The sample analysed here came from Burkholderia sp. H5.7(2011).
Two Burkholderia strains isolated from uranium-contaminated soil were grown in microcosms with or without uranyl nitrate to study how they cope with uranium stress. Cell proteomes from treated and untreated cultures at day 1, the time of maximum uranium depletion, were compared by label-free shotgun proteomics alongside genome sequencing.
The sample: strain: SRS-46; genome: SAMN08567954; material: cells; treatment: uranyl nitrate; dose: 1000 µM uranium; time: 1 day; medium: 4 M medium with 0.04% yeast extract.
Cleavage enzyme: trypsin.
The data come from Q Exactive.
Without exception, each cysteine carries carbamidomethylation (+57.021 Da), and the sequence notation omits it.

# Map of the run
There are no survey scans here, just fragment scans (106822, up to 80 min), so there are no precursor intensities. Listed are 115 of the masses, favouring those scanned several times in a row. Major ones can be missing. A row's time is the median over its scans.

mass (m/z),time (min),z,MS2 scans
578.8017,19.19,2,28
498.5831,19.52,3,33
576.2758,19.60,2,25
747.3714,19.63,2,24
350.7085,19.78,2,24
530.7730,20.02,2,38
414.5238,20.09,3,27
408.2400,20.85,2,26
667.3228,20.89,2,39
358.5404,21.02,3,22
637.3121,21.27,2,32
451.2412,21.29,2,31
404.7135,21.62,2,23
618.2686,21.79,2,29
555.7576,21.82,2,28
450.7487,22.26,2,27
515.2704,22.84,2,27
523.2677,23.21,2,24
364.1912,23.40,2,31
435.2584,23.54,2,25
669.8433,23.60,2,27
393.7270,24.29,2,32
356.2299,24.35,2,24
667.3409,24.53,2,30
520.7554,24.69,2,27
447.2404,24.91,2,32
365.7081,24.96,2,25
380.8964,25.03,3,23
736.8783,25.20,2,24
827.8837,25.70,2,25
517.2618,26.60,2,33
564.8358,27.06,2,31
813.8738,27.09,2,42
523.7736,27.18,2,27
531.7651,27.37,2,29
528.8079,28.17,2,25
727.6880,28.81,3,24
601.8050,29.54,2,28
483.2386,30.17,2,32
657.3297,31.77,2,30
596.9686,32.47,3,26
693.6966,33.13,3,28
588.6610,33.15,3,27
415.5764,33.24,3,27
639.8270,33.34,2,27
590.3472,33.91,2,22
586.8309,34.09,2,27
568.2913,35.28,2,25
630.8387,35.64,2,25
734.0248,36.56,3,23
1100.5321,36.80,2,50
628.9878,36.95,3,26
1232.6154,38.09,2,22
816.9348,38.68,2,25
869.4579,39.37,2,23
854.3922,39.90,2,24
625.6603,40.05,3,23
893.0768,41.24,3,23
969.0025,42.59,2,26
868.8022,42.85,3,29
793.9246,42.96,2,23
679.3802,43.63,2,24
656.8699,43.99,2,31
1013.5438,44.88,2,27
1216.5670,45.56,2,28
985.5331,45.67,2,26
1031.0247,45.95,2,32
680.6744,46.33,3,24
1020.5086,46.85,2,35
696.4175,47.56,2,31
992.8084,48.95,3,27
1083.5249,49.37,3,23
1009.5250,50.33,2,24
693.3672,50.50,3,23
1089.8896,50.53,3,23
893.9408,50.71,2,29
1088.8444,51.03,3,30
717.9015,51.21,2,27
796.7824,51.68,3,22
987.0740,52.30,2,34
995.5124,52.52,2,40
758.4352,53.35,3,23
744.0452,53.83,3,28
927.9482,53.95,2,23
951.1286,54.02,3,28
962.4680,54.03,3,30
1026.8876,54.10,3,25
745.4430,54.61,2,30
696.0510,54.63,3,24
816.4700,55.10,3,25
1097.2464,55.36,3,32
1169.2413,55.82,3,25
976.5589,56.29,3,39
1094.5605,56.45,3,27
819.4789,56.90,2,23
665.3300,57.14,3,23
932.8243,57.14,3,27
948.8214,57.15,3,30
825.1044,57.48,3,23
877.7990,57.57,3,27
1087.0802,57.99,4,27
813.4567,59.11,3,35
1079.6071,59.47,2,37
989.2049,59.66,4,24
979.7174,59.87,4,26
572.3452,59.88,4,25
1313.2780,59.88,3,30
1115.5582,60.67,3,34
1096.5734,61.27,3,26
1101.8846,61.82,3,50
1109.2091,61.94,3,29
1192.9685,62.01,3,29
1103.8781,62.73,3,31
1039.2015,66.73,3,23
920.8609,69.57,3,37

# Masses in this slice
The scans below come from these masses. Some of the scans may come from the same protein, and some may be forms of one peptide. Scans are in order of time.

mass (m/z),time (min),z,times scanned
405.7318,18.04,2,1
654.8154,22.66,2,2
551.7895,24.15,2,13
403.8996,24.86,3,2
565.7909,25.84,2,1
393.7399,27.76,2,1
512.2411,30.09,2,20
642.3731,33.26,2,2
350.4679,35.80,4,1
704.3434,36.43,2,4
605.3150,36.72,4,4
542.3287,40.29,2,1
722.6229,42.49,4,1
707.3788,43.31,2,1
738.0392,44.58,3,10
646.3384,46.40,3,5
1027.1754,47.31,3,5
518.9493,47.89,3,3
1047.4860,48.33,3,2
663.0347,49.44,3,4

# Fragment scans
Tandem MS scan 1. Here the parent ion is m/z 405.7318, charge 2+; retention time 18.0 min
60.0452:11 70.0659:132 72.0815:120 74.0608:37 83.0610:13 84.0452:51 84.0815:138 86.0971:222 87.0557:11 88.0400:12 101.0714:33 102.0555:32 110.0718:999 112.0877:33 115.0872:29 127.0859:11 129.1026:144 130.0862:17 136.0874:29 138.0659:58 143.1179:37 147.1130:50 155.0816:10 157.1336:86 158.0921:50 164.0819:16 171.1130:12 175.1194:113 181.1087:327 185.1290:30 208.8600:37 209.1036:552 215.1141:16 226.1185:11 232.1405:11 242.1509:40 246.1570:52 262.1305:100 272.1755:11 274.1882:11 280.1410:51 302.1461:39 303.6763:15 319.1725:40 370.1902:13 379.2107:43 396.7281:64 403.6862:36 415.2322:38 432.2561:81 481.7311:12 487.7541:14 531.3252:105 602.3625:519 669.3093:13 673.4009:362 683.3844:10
Marked peaks: y1 = 175.12; y2 = 232.14; y3 = 319.17; y4 = 432.26; y5 = 531.33; y6 = 602.36; y7 = 673.40; b2 = 209.10; b3 = 280.14; b4 = 379.21; y1-17 = 158.09; y2-17 = 215.11; y3-17 = 302.15; y4-17 = 415.23; b3-18 = 262.13; a2 = 181.11; prec-18^2+ = 396.73; internal-AV-28 = 143.12; internal-AV = 171.11; internal-AAV = 242.15; imm S = 60.05; imm V = 72.08; imm L/I = 86.10; imm H = 110.07; imm R-17 = 112.09
Sequence: HAAVLSGR
Probability correct: 99%

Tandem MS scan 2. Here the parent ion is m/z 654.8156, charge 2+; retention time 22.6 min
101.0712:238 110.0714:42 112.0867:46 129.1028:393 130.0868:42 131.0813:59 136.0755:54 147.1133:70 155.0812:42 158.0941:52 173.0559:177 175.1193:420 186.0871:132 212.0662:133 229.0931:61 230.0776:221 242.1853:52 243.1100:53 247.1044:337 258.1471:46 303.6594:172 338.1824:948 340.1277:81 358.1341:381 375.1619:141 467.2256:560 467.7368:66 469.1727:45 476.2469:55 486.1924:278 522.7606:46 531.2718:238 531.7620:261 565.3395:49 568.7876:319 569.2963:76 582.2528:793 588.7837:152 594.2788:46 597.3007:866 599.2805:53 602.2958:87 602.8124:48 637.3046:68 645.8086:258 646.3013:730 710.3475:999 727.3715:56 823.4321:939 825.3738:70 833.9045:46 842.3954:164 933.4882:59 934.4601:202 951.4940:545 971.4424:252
Marked peaks: y1 = 175.12; y2 = 338.18; y3 = 467.23; y4 = 582.25; y5 = 710.35; y6 = 823.43; y7 = 951.49; y7^2+ = 476.25; y9^2+ = 568.79; y10^2+ = 597.30; b2 = 173.06; b3 = 230.08; b4 = 358.13; b5 = 486.19; b6 = 599.28; b7 = 727.37; b8 = 842.40; b9 = 971.44; y1-17 = 158.09; y7-18 = 933.49; y7-17 = 934.46; y7-17^2+ = 467.74; y8-18^2+ = 531.27; y8-17^2+ = 531.76; y10-17^2+ = 588.78; b3-18 = 212.07; b4-18 = 340.13; b5-17 = 469.17; b8-17 = 825.37; prec-18^2+ = 645.81; prec-17^2+ = 646.30; internal-GQ = 186.09; internal-LK = 242.19; internal-GGQ = 243.11; imm Q = 101.07; imm R-17 = 112.09; imm Y = 136.08
Sequence: DGGQQLKDEYR
Probability correct: 99%

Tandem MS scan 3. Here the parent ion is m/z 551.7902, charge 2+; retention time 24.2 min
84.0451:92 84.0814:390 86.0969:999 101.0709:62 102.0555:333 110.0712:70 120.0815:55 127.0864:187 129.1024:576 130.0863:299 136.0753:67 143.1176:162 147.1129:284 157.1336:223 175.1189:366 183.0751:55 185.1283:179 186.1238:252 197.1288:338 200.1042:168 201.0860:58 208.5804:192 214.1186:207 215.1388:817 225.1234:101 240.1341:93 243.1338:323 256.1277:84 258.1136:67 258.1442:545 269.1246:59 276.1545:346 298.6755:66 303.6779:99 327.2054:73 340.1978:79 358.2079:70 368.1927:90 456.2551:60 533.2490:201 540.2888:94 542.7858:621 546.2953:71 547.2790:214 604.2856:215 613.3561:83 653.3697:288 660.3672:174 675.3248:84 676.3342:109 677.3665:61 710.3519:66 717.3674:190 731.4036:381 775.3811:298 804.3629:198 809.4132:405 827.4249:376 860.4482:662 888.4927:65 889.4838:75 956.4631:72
Marked peaks: y1 = 147.11; y2 = 276.15; y4 = 547.28; y5 = 660.37; y6 = 731.40; y7 = 860.45; b2 = 243.13; b7 = 827.42; b8 = 956.46; y1-18 = 129.10; y1-17 = 130.09; y2-18 = 258.14; b2-18 = 225.12; b7-18 = 809.41; a1 = 102.06; a2 = 215.14; prec-18^2+ = 542.79; internal-AL-28 = 157.13; internal-EA-18 = 183.08; internal-AL = 185.13; internal-EA = 201.09; internal-ALRD = 456.26; imm E-18 = 84.05; imm K-17 = 84.08; imm L/I = 86.10
Sequence: ELEALRDEK
Probability correct: 99%

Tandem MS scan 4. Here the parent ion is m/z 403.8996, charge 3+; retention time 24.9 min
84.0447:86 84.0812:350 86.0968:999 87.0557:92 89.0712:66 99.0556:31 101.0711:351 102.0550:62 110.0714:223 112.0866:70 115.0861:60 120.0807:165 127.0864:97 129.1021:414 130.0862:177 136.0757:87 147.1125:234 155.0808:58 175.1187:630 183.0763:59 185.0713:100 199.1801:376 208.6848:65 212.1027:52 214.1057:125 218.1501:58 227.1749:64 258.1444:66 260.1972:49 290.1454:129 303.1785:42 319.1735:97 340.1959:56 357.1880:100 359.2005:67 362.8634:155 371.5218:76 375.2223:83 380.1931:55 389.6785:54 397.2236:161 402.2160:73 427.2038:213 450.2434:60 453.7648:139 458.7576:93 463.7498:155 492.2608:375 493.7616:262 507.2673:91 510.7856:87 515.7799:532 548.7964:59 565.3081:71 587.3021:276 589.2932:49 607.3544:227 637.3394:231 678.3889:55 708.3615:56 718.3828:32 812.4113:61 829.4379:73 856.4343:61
Marked peaks: y1 = 147.11; y3 = 375.22; y5 = 587.30; y7 = 829.44; y8^2+ = 463.75; y9^2+ = 492.26; y10^2+ = 548.80; b2 = 227.17; y1-18 = 129.10; y1-17 = 130.09; y2-18 = 258.14; y7-17 = 812.41; a2 = 199.18; internal-PNK = 340.20; imm E-18 = 84.04; imm K-17 = 84.08; imm L/I = 86.10; imm N = 87.06; imm E = 102.06
Sequence: LLGPNKPDVEK
Probability correct: 99%

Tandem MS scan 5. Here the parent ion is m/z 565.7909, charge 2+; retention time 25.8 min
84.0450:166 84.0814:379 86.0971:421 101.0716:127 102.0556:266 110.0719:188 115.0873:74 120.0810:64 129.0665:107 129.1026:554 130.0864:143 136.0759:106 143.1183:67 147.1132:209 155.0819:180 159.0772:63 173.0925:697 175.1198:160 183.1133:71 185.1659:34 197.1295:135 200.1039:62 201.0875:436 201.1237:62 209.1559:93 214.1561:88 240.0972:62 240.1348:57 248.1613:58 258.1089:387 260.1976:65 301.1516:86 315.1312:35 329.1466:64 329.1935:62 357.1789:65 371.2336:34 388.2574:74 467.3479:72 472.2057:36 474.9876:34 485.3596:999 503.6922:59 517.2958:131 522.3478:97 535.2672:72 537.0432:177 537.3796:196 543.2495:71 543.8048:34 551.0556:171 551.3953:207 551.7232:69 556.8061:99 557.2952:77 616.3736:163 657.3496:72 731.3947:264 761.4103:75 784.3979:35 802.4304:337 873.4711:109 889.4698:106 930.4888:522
Marked peaks: y1 = 147.11; y2 = 260.20; y3 = 388.26; y4 = 517.30; y5 = 616.37; y6 = 731.39; y7 = 802.43; y8 = 873.47; y9 = 930.49; b2 = 201.09; b3 = 258.11; b4 = 329.15; y1-18 = 129.10; y1-17 = 130.09; y3-17 = 371.23; b3-18 = 240.10; a2 = 173.09; a4 = 301.15; internal-GA = 129.07; internal-GAA = 200.10; internal-GAAD = 315.13; internal-VEQ = 357.18; internal-DVEQ = 472.21; imm E-18 = 84.05; imm K-17 = 84.08; imm L/I = 86.10; imm Q = 101.07; imm E = 102.06
Sequence: AEGAADVEQIK
Probability correct: 99%

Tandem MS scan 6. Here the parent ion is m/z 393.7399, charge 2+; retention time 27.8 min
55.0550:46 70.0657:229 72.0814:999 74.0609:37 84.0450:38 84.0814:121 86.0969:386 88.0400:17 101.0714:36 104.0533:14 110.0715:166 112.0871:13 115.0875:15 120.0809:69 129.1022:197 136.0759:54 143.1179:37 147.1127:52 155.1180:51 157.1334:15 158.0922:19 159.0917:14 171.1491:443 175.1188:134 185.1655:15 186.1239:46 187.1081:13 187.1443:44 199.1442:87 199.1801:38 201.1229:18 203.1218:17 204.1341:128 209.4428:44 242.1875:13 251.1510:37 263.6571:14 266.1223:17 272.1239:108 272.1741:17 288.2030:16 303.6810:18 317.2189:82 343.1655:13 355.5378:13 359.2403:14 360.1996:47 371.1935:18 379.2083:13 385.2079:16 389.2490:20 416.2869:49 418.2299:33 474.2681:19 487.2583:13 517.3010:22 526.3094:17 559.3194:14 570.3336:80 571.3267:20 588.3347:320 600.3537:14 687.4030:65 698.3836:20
Marked peaks: y1 = 147.11; y2 = 204.13; y3 = 317.22; y4 = 416.29; y6 = 588.33; y7 = 687.40; b2 = 199.14; b4 = 371.19; y1-18 = 129.10; y2-18 = 186.12; y2-17 = 187.11; a2 = 171.15; internal-VGD = 272.12; internal-GDVL = 385.21; imm V = 72.08; imm K-17 = 84.08; imm L/I = 86.10; imm D = 88.04
Sequence: VVGDVLGK
Probability correct: 99%

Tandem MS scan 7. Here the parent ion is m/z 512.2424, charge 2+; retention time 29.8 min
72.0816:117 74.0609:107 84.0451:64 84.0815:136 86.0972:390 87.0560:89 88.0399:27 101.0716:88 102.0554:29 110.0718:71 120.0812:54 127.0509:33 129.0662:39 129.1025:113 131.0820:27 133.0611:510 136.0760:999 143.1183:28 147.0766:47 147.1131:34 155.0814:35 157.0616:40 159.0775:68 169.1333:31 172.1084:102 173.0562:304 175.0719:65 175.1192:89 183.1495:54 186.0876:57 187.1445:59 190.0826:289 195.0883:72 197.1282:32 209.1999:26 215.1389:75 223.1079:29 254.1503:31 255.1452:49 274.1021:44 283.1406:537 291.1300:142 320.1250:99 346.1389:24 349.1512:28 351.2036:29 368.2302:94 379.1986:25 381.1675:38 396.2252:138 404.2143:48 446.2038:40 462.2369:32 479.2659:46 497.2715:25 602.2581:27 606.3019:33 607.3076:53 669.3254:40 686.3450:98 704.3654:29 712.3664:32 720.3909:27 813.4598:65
Marked peaks: none made
Sequence: unknown

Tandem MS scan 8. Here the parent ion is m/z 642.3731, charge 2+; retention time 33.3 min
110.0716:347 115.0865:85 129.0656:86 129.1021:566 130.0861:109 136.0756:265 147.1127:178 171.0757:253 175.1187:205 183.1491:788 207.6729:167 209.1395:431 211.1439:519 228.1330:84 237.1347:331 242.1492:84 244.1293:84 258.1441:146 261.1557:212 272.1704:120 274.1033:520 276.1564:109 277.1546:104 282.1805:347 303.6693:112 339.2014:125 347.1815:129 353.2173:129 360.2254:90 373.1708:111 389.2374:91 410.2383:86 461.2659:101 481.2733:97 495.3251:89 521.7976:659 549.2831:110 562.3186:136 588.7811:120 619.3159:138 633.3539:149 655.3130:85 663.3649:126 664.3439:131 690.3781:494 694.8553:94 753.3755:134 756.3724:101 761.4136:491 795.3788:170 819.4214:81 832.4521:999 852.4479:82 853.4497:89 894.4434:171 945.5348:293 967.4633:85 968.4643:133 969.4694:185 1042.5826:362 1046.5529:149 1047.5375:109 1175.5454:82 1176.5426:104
Marked peaks: y1 = 147.11; y2 = 261.16; y3 = 360.23; y4 = 461.27; y5 = 562.32; y6 = 633.35; y7 = 690.38; y8 = 761.41; y9 = 832.45; y10 = 945.53; y11 = 1042.58; y11^2+ = 521.80; b2 = 129.07; b3 = 242.15; b4 = 339.20; y1-18 = 129.10; y1-17 = 130.09; y2-17 = 244.13; internal-PLA = 282.18; internal-PLAA = 353.22; internal-PLAAG = 410.24; internal-PLAAGA = 481.27
Sequence: AGLPLAAGATTVNK
Probability correct: 99%

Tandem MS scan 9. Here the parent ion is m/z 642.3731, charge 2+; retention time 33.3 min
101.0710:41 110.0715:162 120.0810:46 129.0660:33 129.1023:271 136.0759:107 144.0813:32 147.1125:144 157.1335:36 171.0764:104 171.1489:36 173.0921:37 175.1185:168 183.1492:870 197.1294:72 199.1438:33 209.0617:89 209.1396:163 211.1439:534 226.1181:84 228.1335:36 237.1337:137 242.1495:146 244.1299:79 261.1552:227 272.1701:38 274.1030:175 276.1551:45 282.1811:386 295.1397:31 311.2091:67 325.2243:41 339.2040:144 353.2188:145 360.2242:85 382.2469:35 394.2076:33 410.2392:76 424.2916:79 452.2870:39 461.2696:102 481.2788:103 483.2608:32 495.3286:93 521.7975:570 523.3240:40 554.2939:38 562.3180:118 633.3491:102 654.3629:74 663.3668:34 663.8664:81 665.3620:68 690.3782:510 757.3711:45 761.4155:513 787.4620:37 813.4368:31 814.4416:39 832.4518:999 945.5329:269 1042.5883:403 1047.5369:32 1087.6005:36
The same precursor as scan 8 and at about the same time. The peaks in common include scan 8's y4, y5, y7, y8, y9, y10, y11 and y11^2+.
Marked peaks: y1 = 147.11; y2 = 261.16; y3 = 360.22; y4 = 461.27; y5 = 562.32; y7 = 690.38; y8 = 761.42; y9 = 832.45; y10 = 945.53; y11 = 1042.59; y11^2+ = 521.80; b2 = 129.07; b3 = 242.15; b4 = 339.20; b5 = 452.29; b6 = 523.32; y1-18 = 129.10; y2-17 = 244.13; y9-18 = 814.44; a2 = 101.07; a4 = 311.21; a5 = 424.29; a6 = 495.33; internal-AT = 173.09; internal-LP-28 = 183.15; internal-LP = 211.14; internal-PLA = 282.18; internal-PLAA = 353.22; internal-PLAAG = 410.24; internal-PLAAGA = 481.28
Sequence: AGLPLAAGATTVNK
Probability correct: 99%

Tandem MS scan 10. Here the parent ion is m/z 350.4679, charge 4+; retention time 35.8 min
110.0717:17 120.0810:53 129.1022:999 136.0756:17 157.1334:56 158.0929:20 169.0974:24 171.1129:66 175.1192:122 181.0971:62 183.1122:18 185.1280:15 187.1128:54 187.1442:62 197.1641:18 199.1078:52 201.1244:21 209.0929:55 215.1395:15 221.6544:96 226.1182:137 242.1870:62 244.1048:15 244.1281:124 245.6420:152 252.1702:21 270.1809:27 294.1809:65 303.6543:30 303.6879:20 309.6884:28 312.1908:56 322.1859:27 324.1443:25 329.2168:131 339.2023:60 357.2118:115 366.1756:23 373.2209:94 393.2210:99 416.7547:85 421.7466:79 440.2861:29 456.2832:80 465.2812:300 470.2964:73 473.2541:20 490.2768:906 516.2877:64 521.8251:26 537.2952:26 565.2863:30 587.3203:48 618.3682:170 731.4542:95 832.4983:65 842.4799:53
Marked peaks: y1 = 175.12; y2 = 322.19; y3 = 393.22; y4 = 490.28; y4^2+ = 245.64; y5 = 618.37; y5^2+ = 309.69; y6 = 731.45; y7 = 832.50; y7^2+ = 416.75; y8^2+ = 465.28; y9^2+ = 521.83; b3 = 357.21; b4 = 470.30; y1-17 = 158.09; y4-17 = 473.25; b3-18 = 339.20; a2 = 201.12; a3 = 329.22; internal-PA = 169.10; internal-PT-28 = 171.11; internal-PT-18 = 181.10; internal-TL-28 = 187.14; internal-PT = 199.11; internal-TL = 215.14; internal-KI = 242.19; internal-DK = 244.13; internal-IPT-18 = 294.18; internal-IPT = 312.19; internal-KIPT = 440.29; imm F = 120.08
Sequence: LDKIPTLKPAFR
Probability correct: 99%

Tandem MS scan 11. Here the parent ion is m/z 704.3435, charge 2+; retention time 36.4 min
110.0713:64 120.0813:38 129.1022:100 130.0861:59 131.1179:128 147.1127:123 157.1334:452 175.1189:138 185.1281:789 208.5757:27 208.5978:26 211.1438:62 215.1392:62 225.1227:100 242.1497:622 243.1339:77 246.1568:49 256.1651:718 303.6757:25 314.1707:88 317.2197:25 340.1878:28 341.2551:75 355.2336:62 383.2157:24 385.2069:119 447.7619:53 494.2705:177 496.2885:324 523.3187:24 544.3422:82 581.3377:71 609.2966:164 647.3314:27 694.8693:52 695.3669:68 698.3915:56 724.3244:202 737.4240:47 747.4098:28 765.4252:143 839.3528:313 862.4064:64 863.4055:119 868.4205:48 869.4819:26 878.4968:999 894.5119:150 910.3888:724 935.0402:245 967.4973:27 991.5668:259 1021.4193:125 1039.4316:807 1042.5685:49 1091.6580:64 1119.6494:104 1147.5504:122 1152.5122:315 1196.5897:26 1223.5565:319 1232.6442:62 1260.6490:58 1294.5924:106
Marked peaks: y1 = 175.12; y2 = 246.16; y8 = 910.39; y9 = 1039.43; y10 = 1152.51; y11 = 1223.56; y12 = 1294.59; b2 = 185.13; b3 = 256.17; y9-18 = 1021.42; a2 = 157.13; internal-LE-28 = 215.14; internal-LE-18 = 225.12; internal-LE = 243.13; internal-ALE = 314.17; internal-AALE = 385.21; imm F = 120.08
Sequence: IAALETDDDAFAR
Probability correct: 99%

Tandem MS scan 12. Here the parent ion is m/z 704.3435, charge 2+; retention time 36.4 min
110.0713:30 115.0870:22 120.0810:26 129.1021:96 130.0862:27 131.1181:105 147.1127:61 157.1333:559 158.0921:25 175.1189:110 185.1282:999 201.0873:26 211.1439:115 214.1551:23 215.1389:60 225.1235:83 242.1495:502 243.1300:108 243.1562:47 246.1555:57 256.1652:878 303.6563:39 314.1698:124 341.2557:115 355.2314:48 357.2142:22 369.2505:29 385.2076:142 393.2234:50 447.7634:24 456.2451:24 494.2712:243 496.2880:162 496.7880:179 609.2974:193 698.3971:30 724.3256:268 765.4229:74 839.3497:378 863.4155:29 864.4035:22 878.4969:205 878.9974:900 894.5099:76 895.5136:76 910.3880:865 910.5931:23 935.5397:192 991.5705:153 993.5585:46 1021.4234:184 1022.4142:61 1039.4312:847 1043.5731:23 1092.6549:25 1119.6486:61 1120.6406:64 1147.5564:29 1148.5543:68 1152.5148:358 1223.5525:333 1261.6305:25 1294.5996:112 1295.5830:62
Same precursor as scan 11 and at about the same time. Shared peaks include scan 11's b3, y1, y2, y8, y9, y10, y11 and y12.
Marked peaks: y1 = 175.12; y2 = 246.16; y3 = 393.22; y8 = 910.39; y9 = 1039.43; y10 = 1152.51; y11 = 1223.55; y12 = 1294.60; b2 = 185.13; b3 = 256.17; b4 = 369.25; y1-17 = 158.09; y9-18 = 1021.42; y9-17 = 1022.41; a2 = 157.13; a4 = 341.26; internal-ALE = 314.17; internal-AALE = 385.21; imm F = 120.08
Sequence: IAALETDDDAFAR
Probability correct: 99%

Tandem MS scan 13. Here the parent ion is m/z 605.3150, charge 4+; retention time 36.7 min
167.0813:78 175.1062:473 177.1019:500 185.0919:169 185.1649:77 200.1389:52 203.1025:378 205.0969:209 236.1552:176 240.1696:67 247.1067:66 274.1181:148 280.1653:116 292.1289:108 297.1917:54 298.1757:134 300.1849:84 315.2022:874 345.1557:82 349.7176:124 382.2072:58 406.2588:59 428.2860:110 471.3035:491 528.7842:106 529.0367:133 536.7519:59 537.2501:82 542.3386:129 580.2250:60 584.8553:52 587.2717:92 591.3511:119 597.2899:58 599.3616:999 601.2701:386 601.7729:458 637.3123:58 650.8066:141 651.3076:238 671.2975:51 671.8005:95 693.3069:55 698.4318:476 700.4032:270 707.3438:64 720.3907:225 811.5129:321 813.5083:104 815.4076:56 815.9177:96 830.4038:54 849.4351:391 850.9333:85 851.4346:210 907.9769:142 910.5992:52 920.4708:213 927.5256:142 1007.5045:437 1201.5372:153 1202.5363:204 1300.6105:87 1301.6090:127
Marked peaks: y3 = 315.20; y4 = 471.30; y4^2+ = 236.16; y5 = 542.34; b11 = 1202.54; b11^2+ = 601.77; b12 = 1301.61; b12^2+ = 651.31; y2-18 = 200.14; y3-18 = 297.19; y3-17 = 298.18
Sequence: M(ox)ADIQVERADGVM(ox)TITIARPAK
Probability correct: 60%

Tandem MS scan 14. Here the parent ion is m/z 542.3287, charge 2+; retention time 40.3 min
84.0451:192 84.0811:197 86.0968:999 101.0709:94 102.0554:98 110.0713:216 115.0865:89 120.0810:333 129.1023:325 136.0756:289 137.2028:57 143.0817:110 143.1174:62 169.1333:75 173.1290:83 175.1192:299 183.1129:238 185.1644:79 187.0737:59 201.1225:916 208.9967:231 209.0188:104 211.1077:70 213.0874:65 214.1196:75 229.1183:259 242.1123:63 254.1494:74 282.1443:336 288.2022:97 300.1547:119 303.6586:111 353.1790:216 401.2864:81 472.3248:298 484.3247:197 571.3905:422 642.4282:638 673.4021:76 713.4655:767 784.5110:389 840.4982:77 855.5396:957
Marked peaks: y1 = 175.12; y2 = 288.20; y3 = 401.29; y4 = 472.32; y5 = 571.39; y6 = 642.43; y7 = 713.47; y9 = 855.54; b2 = 229.12; b3 = 300.15; b2-18 = 211.11; b3-18 = 282.14; b4-18 = 353.18; a1 = 102.06; a2 = 201.12; internal-AA-28 = 115.09; internal-AA = 143.08; internal-AAA = 214.12; imm E-18 = 84.05; imm L/I = 86.10
Sequence: EVAAAAVALIR
Probability correct: 99%

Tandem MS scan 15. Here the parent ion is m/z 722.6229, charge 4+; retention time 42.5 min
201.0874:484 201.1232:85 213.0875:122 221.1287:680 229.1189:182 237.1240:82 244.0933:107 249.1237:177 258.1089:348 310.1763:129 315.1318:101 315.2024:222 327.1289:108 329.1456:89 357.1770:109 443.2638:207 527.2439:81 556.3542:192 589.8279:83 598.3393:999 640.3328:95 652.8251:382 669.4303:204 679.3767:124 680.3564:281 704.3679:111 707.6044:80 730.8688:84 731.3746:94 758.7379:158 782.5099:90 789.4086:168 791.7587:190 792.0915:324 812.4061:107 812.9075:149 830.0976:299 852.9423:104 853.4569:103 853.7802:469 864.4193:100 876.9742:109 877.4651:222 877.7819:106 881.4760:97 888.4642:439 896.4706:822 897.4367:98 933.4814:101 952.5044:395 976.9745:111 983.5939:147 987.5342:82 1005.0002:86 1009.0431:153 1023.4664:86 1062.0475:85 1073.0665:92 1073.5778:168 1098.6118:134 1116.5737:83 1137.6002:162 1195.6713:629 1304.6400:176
Marked peaks: y2 = 310.18; y6 = 679.38; y19^2+ = 1073.58; y21^3+ = 792.09; y24^3+ = 877.78
Sequence: AQGAADVEQIKADAEREQQAVLANAYK
Probability correct: 60%

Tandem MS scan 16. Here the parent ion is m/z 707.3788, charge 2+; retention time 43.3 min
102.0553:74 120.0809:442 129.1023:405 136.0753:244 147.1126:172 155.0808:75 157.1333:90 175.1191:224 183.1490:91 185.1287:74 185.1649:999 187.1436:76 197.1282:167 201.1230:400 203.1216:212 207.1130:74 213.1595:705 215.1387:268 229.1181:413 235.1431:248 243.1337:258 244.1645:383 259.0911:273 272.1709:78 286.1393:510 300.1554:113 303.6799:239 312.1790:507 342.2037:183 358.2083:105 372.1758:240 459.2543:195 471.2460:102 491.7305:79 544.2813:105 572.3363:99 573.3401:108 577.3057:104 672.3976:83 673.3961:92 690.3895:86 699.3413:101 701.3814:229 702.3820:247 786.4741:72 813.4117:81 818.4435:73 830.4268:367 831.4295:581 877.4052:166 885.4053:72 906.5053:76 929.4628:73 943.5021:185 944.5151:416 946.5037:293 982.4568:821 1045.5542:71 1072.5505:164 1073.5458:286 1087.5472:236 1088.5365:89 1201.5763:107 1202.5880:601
Marked peaks: y1 = 147.11; y2 = 244.16; y3 = 358.21; y4 = 459.25; y5 = 572.34; y6 = 701.38; y7 = 830.43; y8 = 943.50; y9 = 1072.55; y10 = 1201.58; b2 = 213.16; b3 = 342.20; b4 = 471.25; y1-18 = 129.10; y7-17 = 813.41; a2 = 185.16; internal-LEE = 372.18; imm E = 102.06
Sequence: VLEEIEELTNPK
Probability correct: 99%

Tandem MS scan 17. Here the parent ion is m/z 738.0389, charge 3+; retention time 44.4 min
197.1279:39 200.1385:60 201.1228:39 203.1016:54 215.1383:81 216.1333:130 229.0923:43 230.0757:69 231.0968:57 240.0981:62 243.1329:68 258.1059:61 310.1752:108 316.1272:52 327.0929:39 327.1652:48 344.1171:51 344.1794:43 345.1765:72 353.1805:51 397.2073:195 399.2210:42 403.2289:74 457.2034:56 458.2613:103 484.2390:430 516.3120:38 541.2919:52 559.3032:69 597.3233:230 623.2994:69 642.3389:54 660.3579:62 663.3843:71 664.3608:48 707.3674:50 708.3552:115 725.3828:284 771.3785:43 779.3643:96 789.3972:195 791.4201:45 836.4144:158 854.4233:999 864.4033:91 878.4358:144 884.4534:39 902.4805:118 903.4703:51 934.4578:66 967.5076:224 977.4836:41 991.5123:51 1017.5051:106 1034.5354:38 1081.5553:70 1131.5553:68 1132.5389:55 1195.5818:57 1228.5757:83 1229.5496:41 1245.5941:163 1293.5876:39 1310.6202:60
Marked peaks: y2 = 310.18; y3 = 397.21; y4 = 484.24; y5 = 597.32; y6 = 725.38; y7 = 854.42; y8 = 967.51; y9 = 1081.56; y10 = 1195.58; y11 = 1310.62; y16^2+ = 934.46; b2 = 216.13; b3 = 345.18; b4 = 458.26; b5 = 559.30; b6 = 660.36; b7 = 789.40; b8 = 902.48; b9 = 1017.51; b10 = 1131.56; b11 = 1245.59; b11^2+ = 623.30; y6-18 = 707.37; y6-17 = 708.36; y7-18 = 836.41; y11-17 = 1293.59; b3-18 = 327.17; b5-18 = 541.29; b6-18 = 642.34; b11-17 = 1228.58; internal-LT-18 = 197.13; internal-IS = 201.12; internal-TT = 203.10; internal-LT = 215.14; internal-NN = 229.09; internal-DN = 230.08; internal-TE = 231.10; internal-EQ-18 = 240.10; internal-EL = 243.13; internal-EQ = 258.11; internal-DNN = 344.12; internal-ELT = 344.18; internal-IDNN = 457.20
Sequence: SKELTTEIDNNIEQISSYK
Probability correct: 99%
Further peaks fit a co-eluting peptide: LGEHNIDVLEGNEQFINAAK [z=3] - y4 = 403.23; y5 = 516.31; y6 = 663.38; b7 = 779.36; b8 = 878.44; b9 = 991.51

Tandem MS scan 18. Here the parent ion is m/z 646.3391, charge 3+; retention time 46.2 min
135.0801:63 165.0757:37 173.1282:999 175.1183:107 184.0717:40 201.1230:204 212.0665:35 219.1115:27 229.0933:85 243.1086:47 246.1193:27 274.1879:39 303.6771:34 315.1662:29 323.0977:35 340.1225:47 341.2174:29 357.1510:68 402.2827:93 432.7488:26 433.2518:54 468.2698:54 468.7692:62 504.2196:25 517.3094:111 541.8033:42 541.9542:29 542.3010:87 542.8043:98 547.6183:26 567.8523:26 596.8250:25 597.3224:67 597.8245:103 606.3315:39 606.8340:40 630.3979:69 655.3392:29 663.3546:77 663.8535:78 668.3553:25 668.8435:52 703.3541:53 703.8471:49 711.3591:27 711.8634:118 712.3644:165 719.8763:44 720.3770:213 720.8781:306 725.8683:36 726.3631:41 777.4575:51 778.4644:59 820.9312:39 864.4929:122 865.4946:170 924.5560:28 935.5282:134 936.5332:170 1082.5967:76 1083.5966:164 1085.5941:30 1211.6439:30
Marked peaks: none made
Sequence: no peptide assigned

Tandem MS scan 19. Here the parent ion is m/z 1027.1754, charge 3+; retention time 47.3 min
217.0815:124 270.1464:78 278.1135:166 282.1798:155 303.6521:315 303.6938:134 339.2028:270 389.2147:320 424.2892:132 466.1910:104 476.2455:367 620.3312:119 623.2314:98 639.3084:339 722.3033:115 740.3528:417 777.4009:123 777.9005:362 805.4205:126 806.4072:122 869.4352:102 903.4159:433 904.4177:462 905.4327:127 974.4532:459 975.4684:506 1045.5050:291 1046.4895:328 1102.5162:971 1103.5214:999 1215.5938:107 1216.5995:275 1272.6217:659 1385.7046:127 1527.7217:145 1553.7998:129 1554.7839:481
Marked peaks: none made
Sequence: unknown

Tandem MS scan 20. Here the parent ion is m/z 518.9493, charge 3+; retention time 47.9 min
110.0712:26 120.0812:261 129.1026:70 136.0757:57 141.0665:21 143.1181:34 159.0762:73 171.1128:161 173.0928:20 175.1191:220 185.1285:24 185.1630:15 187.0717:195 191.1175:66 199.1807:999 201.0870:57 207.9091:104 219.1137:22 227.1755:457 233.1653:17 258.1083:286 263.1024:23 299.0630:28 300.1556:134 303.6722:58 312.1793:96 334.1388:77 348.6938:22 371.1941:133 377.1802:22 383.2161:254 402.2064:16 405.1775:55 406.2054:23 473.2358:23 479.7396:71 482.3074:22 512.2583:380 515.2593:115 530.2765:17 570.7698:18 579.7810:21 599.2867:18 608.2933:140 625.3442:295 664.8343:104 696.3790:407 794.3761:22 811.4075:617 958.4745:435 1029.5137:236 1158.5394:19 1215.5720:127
Marked peaks: y1 = 175.12; y2 = 312.18; y3 = 383.22; y4 = 512.26; y5 = 625.34; y6 = 696.38; y6^2+ = 348.69; y7 = 811.41; y7^2+ = 406.21; y8 = 958.47; y8^2+ = 479.74; y9 = 1029.51; y9^2+ = 515.26; y10^2+ = 579.78; y11 = 1215.57; y11^2+ = 608.29; y12^2+ = 664.83; b2 = 227.18; y7-17 = 794.38; y10-18^2+ = 570.77; y11-18^2+ = 599.29; a2 = 199.18; internal-LG-28 = 143.12; internal-GE-28 = 159.08; internal-LG = 171.11; internal-EA-28 = 173.09; internal-AL = 185.13; internal-GE = 187.07; internal-AF-28 = 191.12; internal-EA = 201.09; internal-AF = 219.11; internal-GEA = 258.11; internal-FD = 263.10; internal-LGE = 300.16; internal-AFD = 334.14; internal-LGEA = 371.19; internal-GEAF = 405.18; imm H = 110.07; imm F = 120.08
Sequence: LLLGEAFDALEAHR
Probability correct: 99%

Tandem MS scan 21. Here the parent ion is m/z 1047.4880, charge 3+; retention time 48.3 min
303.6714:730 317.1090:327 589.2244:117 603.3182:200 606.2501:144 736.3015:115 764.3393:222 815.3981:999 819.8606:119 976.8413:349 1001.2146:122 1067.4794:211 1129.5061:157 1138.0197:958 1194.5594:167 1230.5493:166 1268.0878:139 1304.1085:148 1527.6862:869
Marked peaks: y6 = 603.32; y8 = 815.40; y10 = 1067.48; y11 = 1230.55; y14 = 1527.69; y14^2+ = 764.34; y21^2+ = 1138.02; y22^2+ = 1194.56; y23^2+ = 1268.09; b3 = 317.11; b6 = 606.25; y15-17^2+ = 819.86; y21-17^2+ = 1129.51; b6-17 = 589.22; b7-17 = 736.30
Sequence: NSDFAAFIGAQSLYQPAEYHDPDATANAR
Probability correct: 90%

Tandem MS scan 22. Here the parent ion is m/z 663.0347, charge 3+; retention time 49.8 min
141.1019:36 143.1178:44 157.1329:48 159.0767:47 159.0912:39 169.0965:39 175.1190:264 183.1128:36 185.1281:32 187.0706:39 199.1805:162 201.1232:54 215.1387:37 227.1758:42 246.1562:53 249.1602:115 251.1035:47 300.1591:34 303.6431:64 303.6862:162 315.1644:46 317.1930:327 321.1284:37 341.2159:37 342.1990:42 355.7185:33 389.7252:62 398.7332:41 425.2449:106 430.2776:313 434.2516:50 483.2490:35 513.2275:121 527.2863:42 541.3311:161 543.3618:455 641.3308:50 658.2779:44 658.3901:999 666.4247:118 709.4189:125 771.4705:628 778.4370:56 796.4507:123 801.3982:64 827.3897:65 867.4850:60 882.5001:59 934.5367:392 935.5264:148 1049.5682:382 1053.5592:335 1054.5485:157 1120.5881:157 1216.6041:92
Marked peaks: y1 = 175.12; y2 = 246.16; y3 = 317.19; y4 = 430.28; y5 = 543.36; y6 = 658.39; y7 = 771.47; y8 = 934.54; y9 = 1049.57; y10 = 1120.59; b2 = 227.18; b5 = 541.33; b7 = 709.42; b8 = 796.45; b8^2+ = 398.73; b9 = 867.49; b9^2+ = 434.25; b11 = 1053.56; b11^2+ = 527.29; b12 = 1216.60; b8-18 = 778.44; b8-18^2+ = 389.73; b9-18^2+ = 425.24; a2 = 199.18; internal-PA-28 = 141.10; internal-LA-28 = 157.13; internal-AS = 159.08; internal-PA = 169.10; internal-LA = 185.13; internal-GE = 187.07; internal-KGE = 315.16; internal-PASAAD = 513.23
Sequence: ILKGEPASAADYLDLLAAR
Probability correct: 99%

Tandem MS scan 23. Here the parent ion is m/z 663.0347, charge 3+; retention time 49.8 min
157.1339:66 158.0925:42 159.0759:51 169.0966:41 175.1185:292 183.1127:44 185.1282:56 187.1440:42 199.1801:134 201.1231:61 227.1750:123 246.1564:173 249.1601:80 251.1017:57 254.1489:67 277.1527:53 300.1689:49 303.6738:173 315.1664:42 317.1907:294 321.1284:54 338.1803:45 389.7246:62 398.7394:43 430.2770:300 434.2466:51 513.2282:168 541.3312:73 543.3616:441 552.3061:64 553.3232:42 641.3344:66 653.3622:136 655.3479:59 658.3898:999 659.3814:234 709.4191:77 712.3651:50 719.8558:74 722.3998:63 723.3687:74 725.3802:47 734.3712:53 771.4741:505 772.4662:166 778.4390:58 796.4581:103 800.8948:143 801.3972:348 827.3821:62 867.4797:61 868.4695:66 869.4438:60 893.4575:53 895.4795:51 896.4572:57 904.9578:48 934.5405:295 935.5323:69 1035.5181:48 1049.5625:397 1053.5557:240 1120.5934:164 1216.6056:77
Same precursor as scan 22 and at about the same time. The peaks in common include that scan's y3, y4, y5, y6, y7, y8, y9 and y10.
Marked peaks: y1 = 175.12; y2 = 246.16; y3 = 317.19; y4 = 430.28; y5 = 543.36; y6 = 658.39; y7 = 771.47; y8 = 934.54; y9 = 1049.56; y10 = 1120.59; b2 = 227.18; b5 = 541.33; b7 = 709.42; b8 = 796.46; b8^2+ = 398.74; b9 = 867.48; b9^2+ = 434.25; b11 = 1053.56; b12 = 1216.61; y1-17 = 158.09; y3-17 = 300.17; b8-18 = 778.44; b8-18^2+ = 389.72; a2 = 199.18; internal-LA-28 = 157.13; internal-AS = 159.08; internal-PA = 169.10; internal-LA = 185.13; internal-YL-28 = 249.16; internal-YL = 277.15; internal-KGE = 315.17; internal-PASAAD = 513.23
Sequence: ILKGEPASAADYLDLLAAR
Probability correct: 99%

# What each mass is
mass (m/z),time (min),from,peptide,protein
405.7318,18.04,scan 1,HAAVLSGR,Protein HflC (A0A0J5WVT3)
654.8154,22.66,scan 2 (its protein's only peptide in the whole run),DGGQQLKDEYR,Maleylacetoacetate isomerase (A0A108CBV7) (rests on one peptide)
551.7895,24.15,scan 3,ELEALRDEK,parC
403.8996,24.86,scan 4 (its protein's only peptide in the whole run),LLGPNKPDVEK,ndhC (rests on one peptide)
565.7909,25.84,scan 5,AEGAADVEQIK,Protein HflC (A0A0J5WVT3)
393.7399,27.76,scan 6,VVGDVLGK,parC
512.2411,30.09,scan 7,unlabelled,-
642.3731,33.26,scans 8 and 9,AGLPLAAGATTVNK,Acetyl-CoA acetyltransferase (A0A0J5WZ63)
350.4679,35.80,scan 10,LDKIPTLKPAFR,Acetyl-CoA acetyltransferase (A0A0J5WZ63)
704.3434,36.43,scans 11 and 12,IAALETDDDAFAR,Amidase (A0A102LR60)
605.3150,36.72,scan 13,M(ox)ADIQVERADGVM(ox)TITIARPAK (uncertain),"Enoyl-CoA hydratase/isomerase family protein (A0AA89CFX7), if the peptide is right"
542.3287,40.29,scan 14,EVAAAAVALIR,parC
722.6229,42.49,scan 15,AQGAADVEQIKADAEREQQAVLANAYK (uncertain),"a variant or close relative of Protein HflC (A0A0J5WVT3), if the peptide is right"
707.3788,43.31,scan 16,VLEEIEELTNPK,parC
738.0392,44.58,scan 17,SKELTTEIDNNIEQISSYK,"KRT10 of Homo sapiens (or a close relative), a contaminant"
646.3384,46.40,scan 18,unlabelled,-
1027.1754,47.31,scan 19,unlabelled,-
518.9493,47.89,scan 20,LLLGEAFDALEAHR,Enoyl-CoA hydratase/isomerase family protein (A0AA89CFX7)
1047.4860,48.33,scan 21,NSDFAAFIGAQSLYQPAEYHDPDATANAR,Type VI secretion system contractile sheath large subunit (A0ABN5D4S3)
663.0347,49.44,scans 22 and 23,ILKGEPASAADYLDLLAAR,Amidase (A0A102LR60)

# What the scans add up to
- Scans 1 and 5: 2 peptides of Protein HflC (VL15_16740, A0A0J5WVT3, Burkholderia cepacia). These scans cover residues 29-36 and 197-207 of its 299 residues. Scan 15 may belong here too.
- Scans 3, 6, 14 and 16: 4 peptides of DNA topoisomerase 4 subunit A (parC, A0AAX2RTL4, Burkholderia cepacia). These scans cover residues 78-85, 198-208, 282-293 and 470-478 of its 773 residues.
- Scans 8, 9 and 10: 2 peptides of Acetyl-CoA acetyltransferase (VL15_14050, A0A0J5WZ63, Burkholderia cepacia). These scans cover residues 76-89 and 228-239 of its 396 residues.
- Scans 11, 12, 22 and 23: 2 peptides of Amidase (WI38_05950, A0A102LR60, Burkholderia ubonensis). These scans cover residues 337-355 and 385-397 of its 458 residues.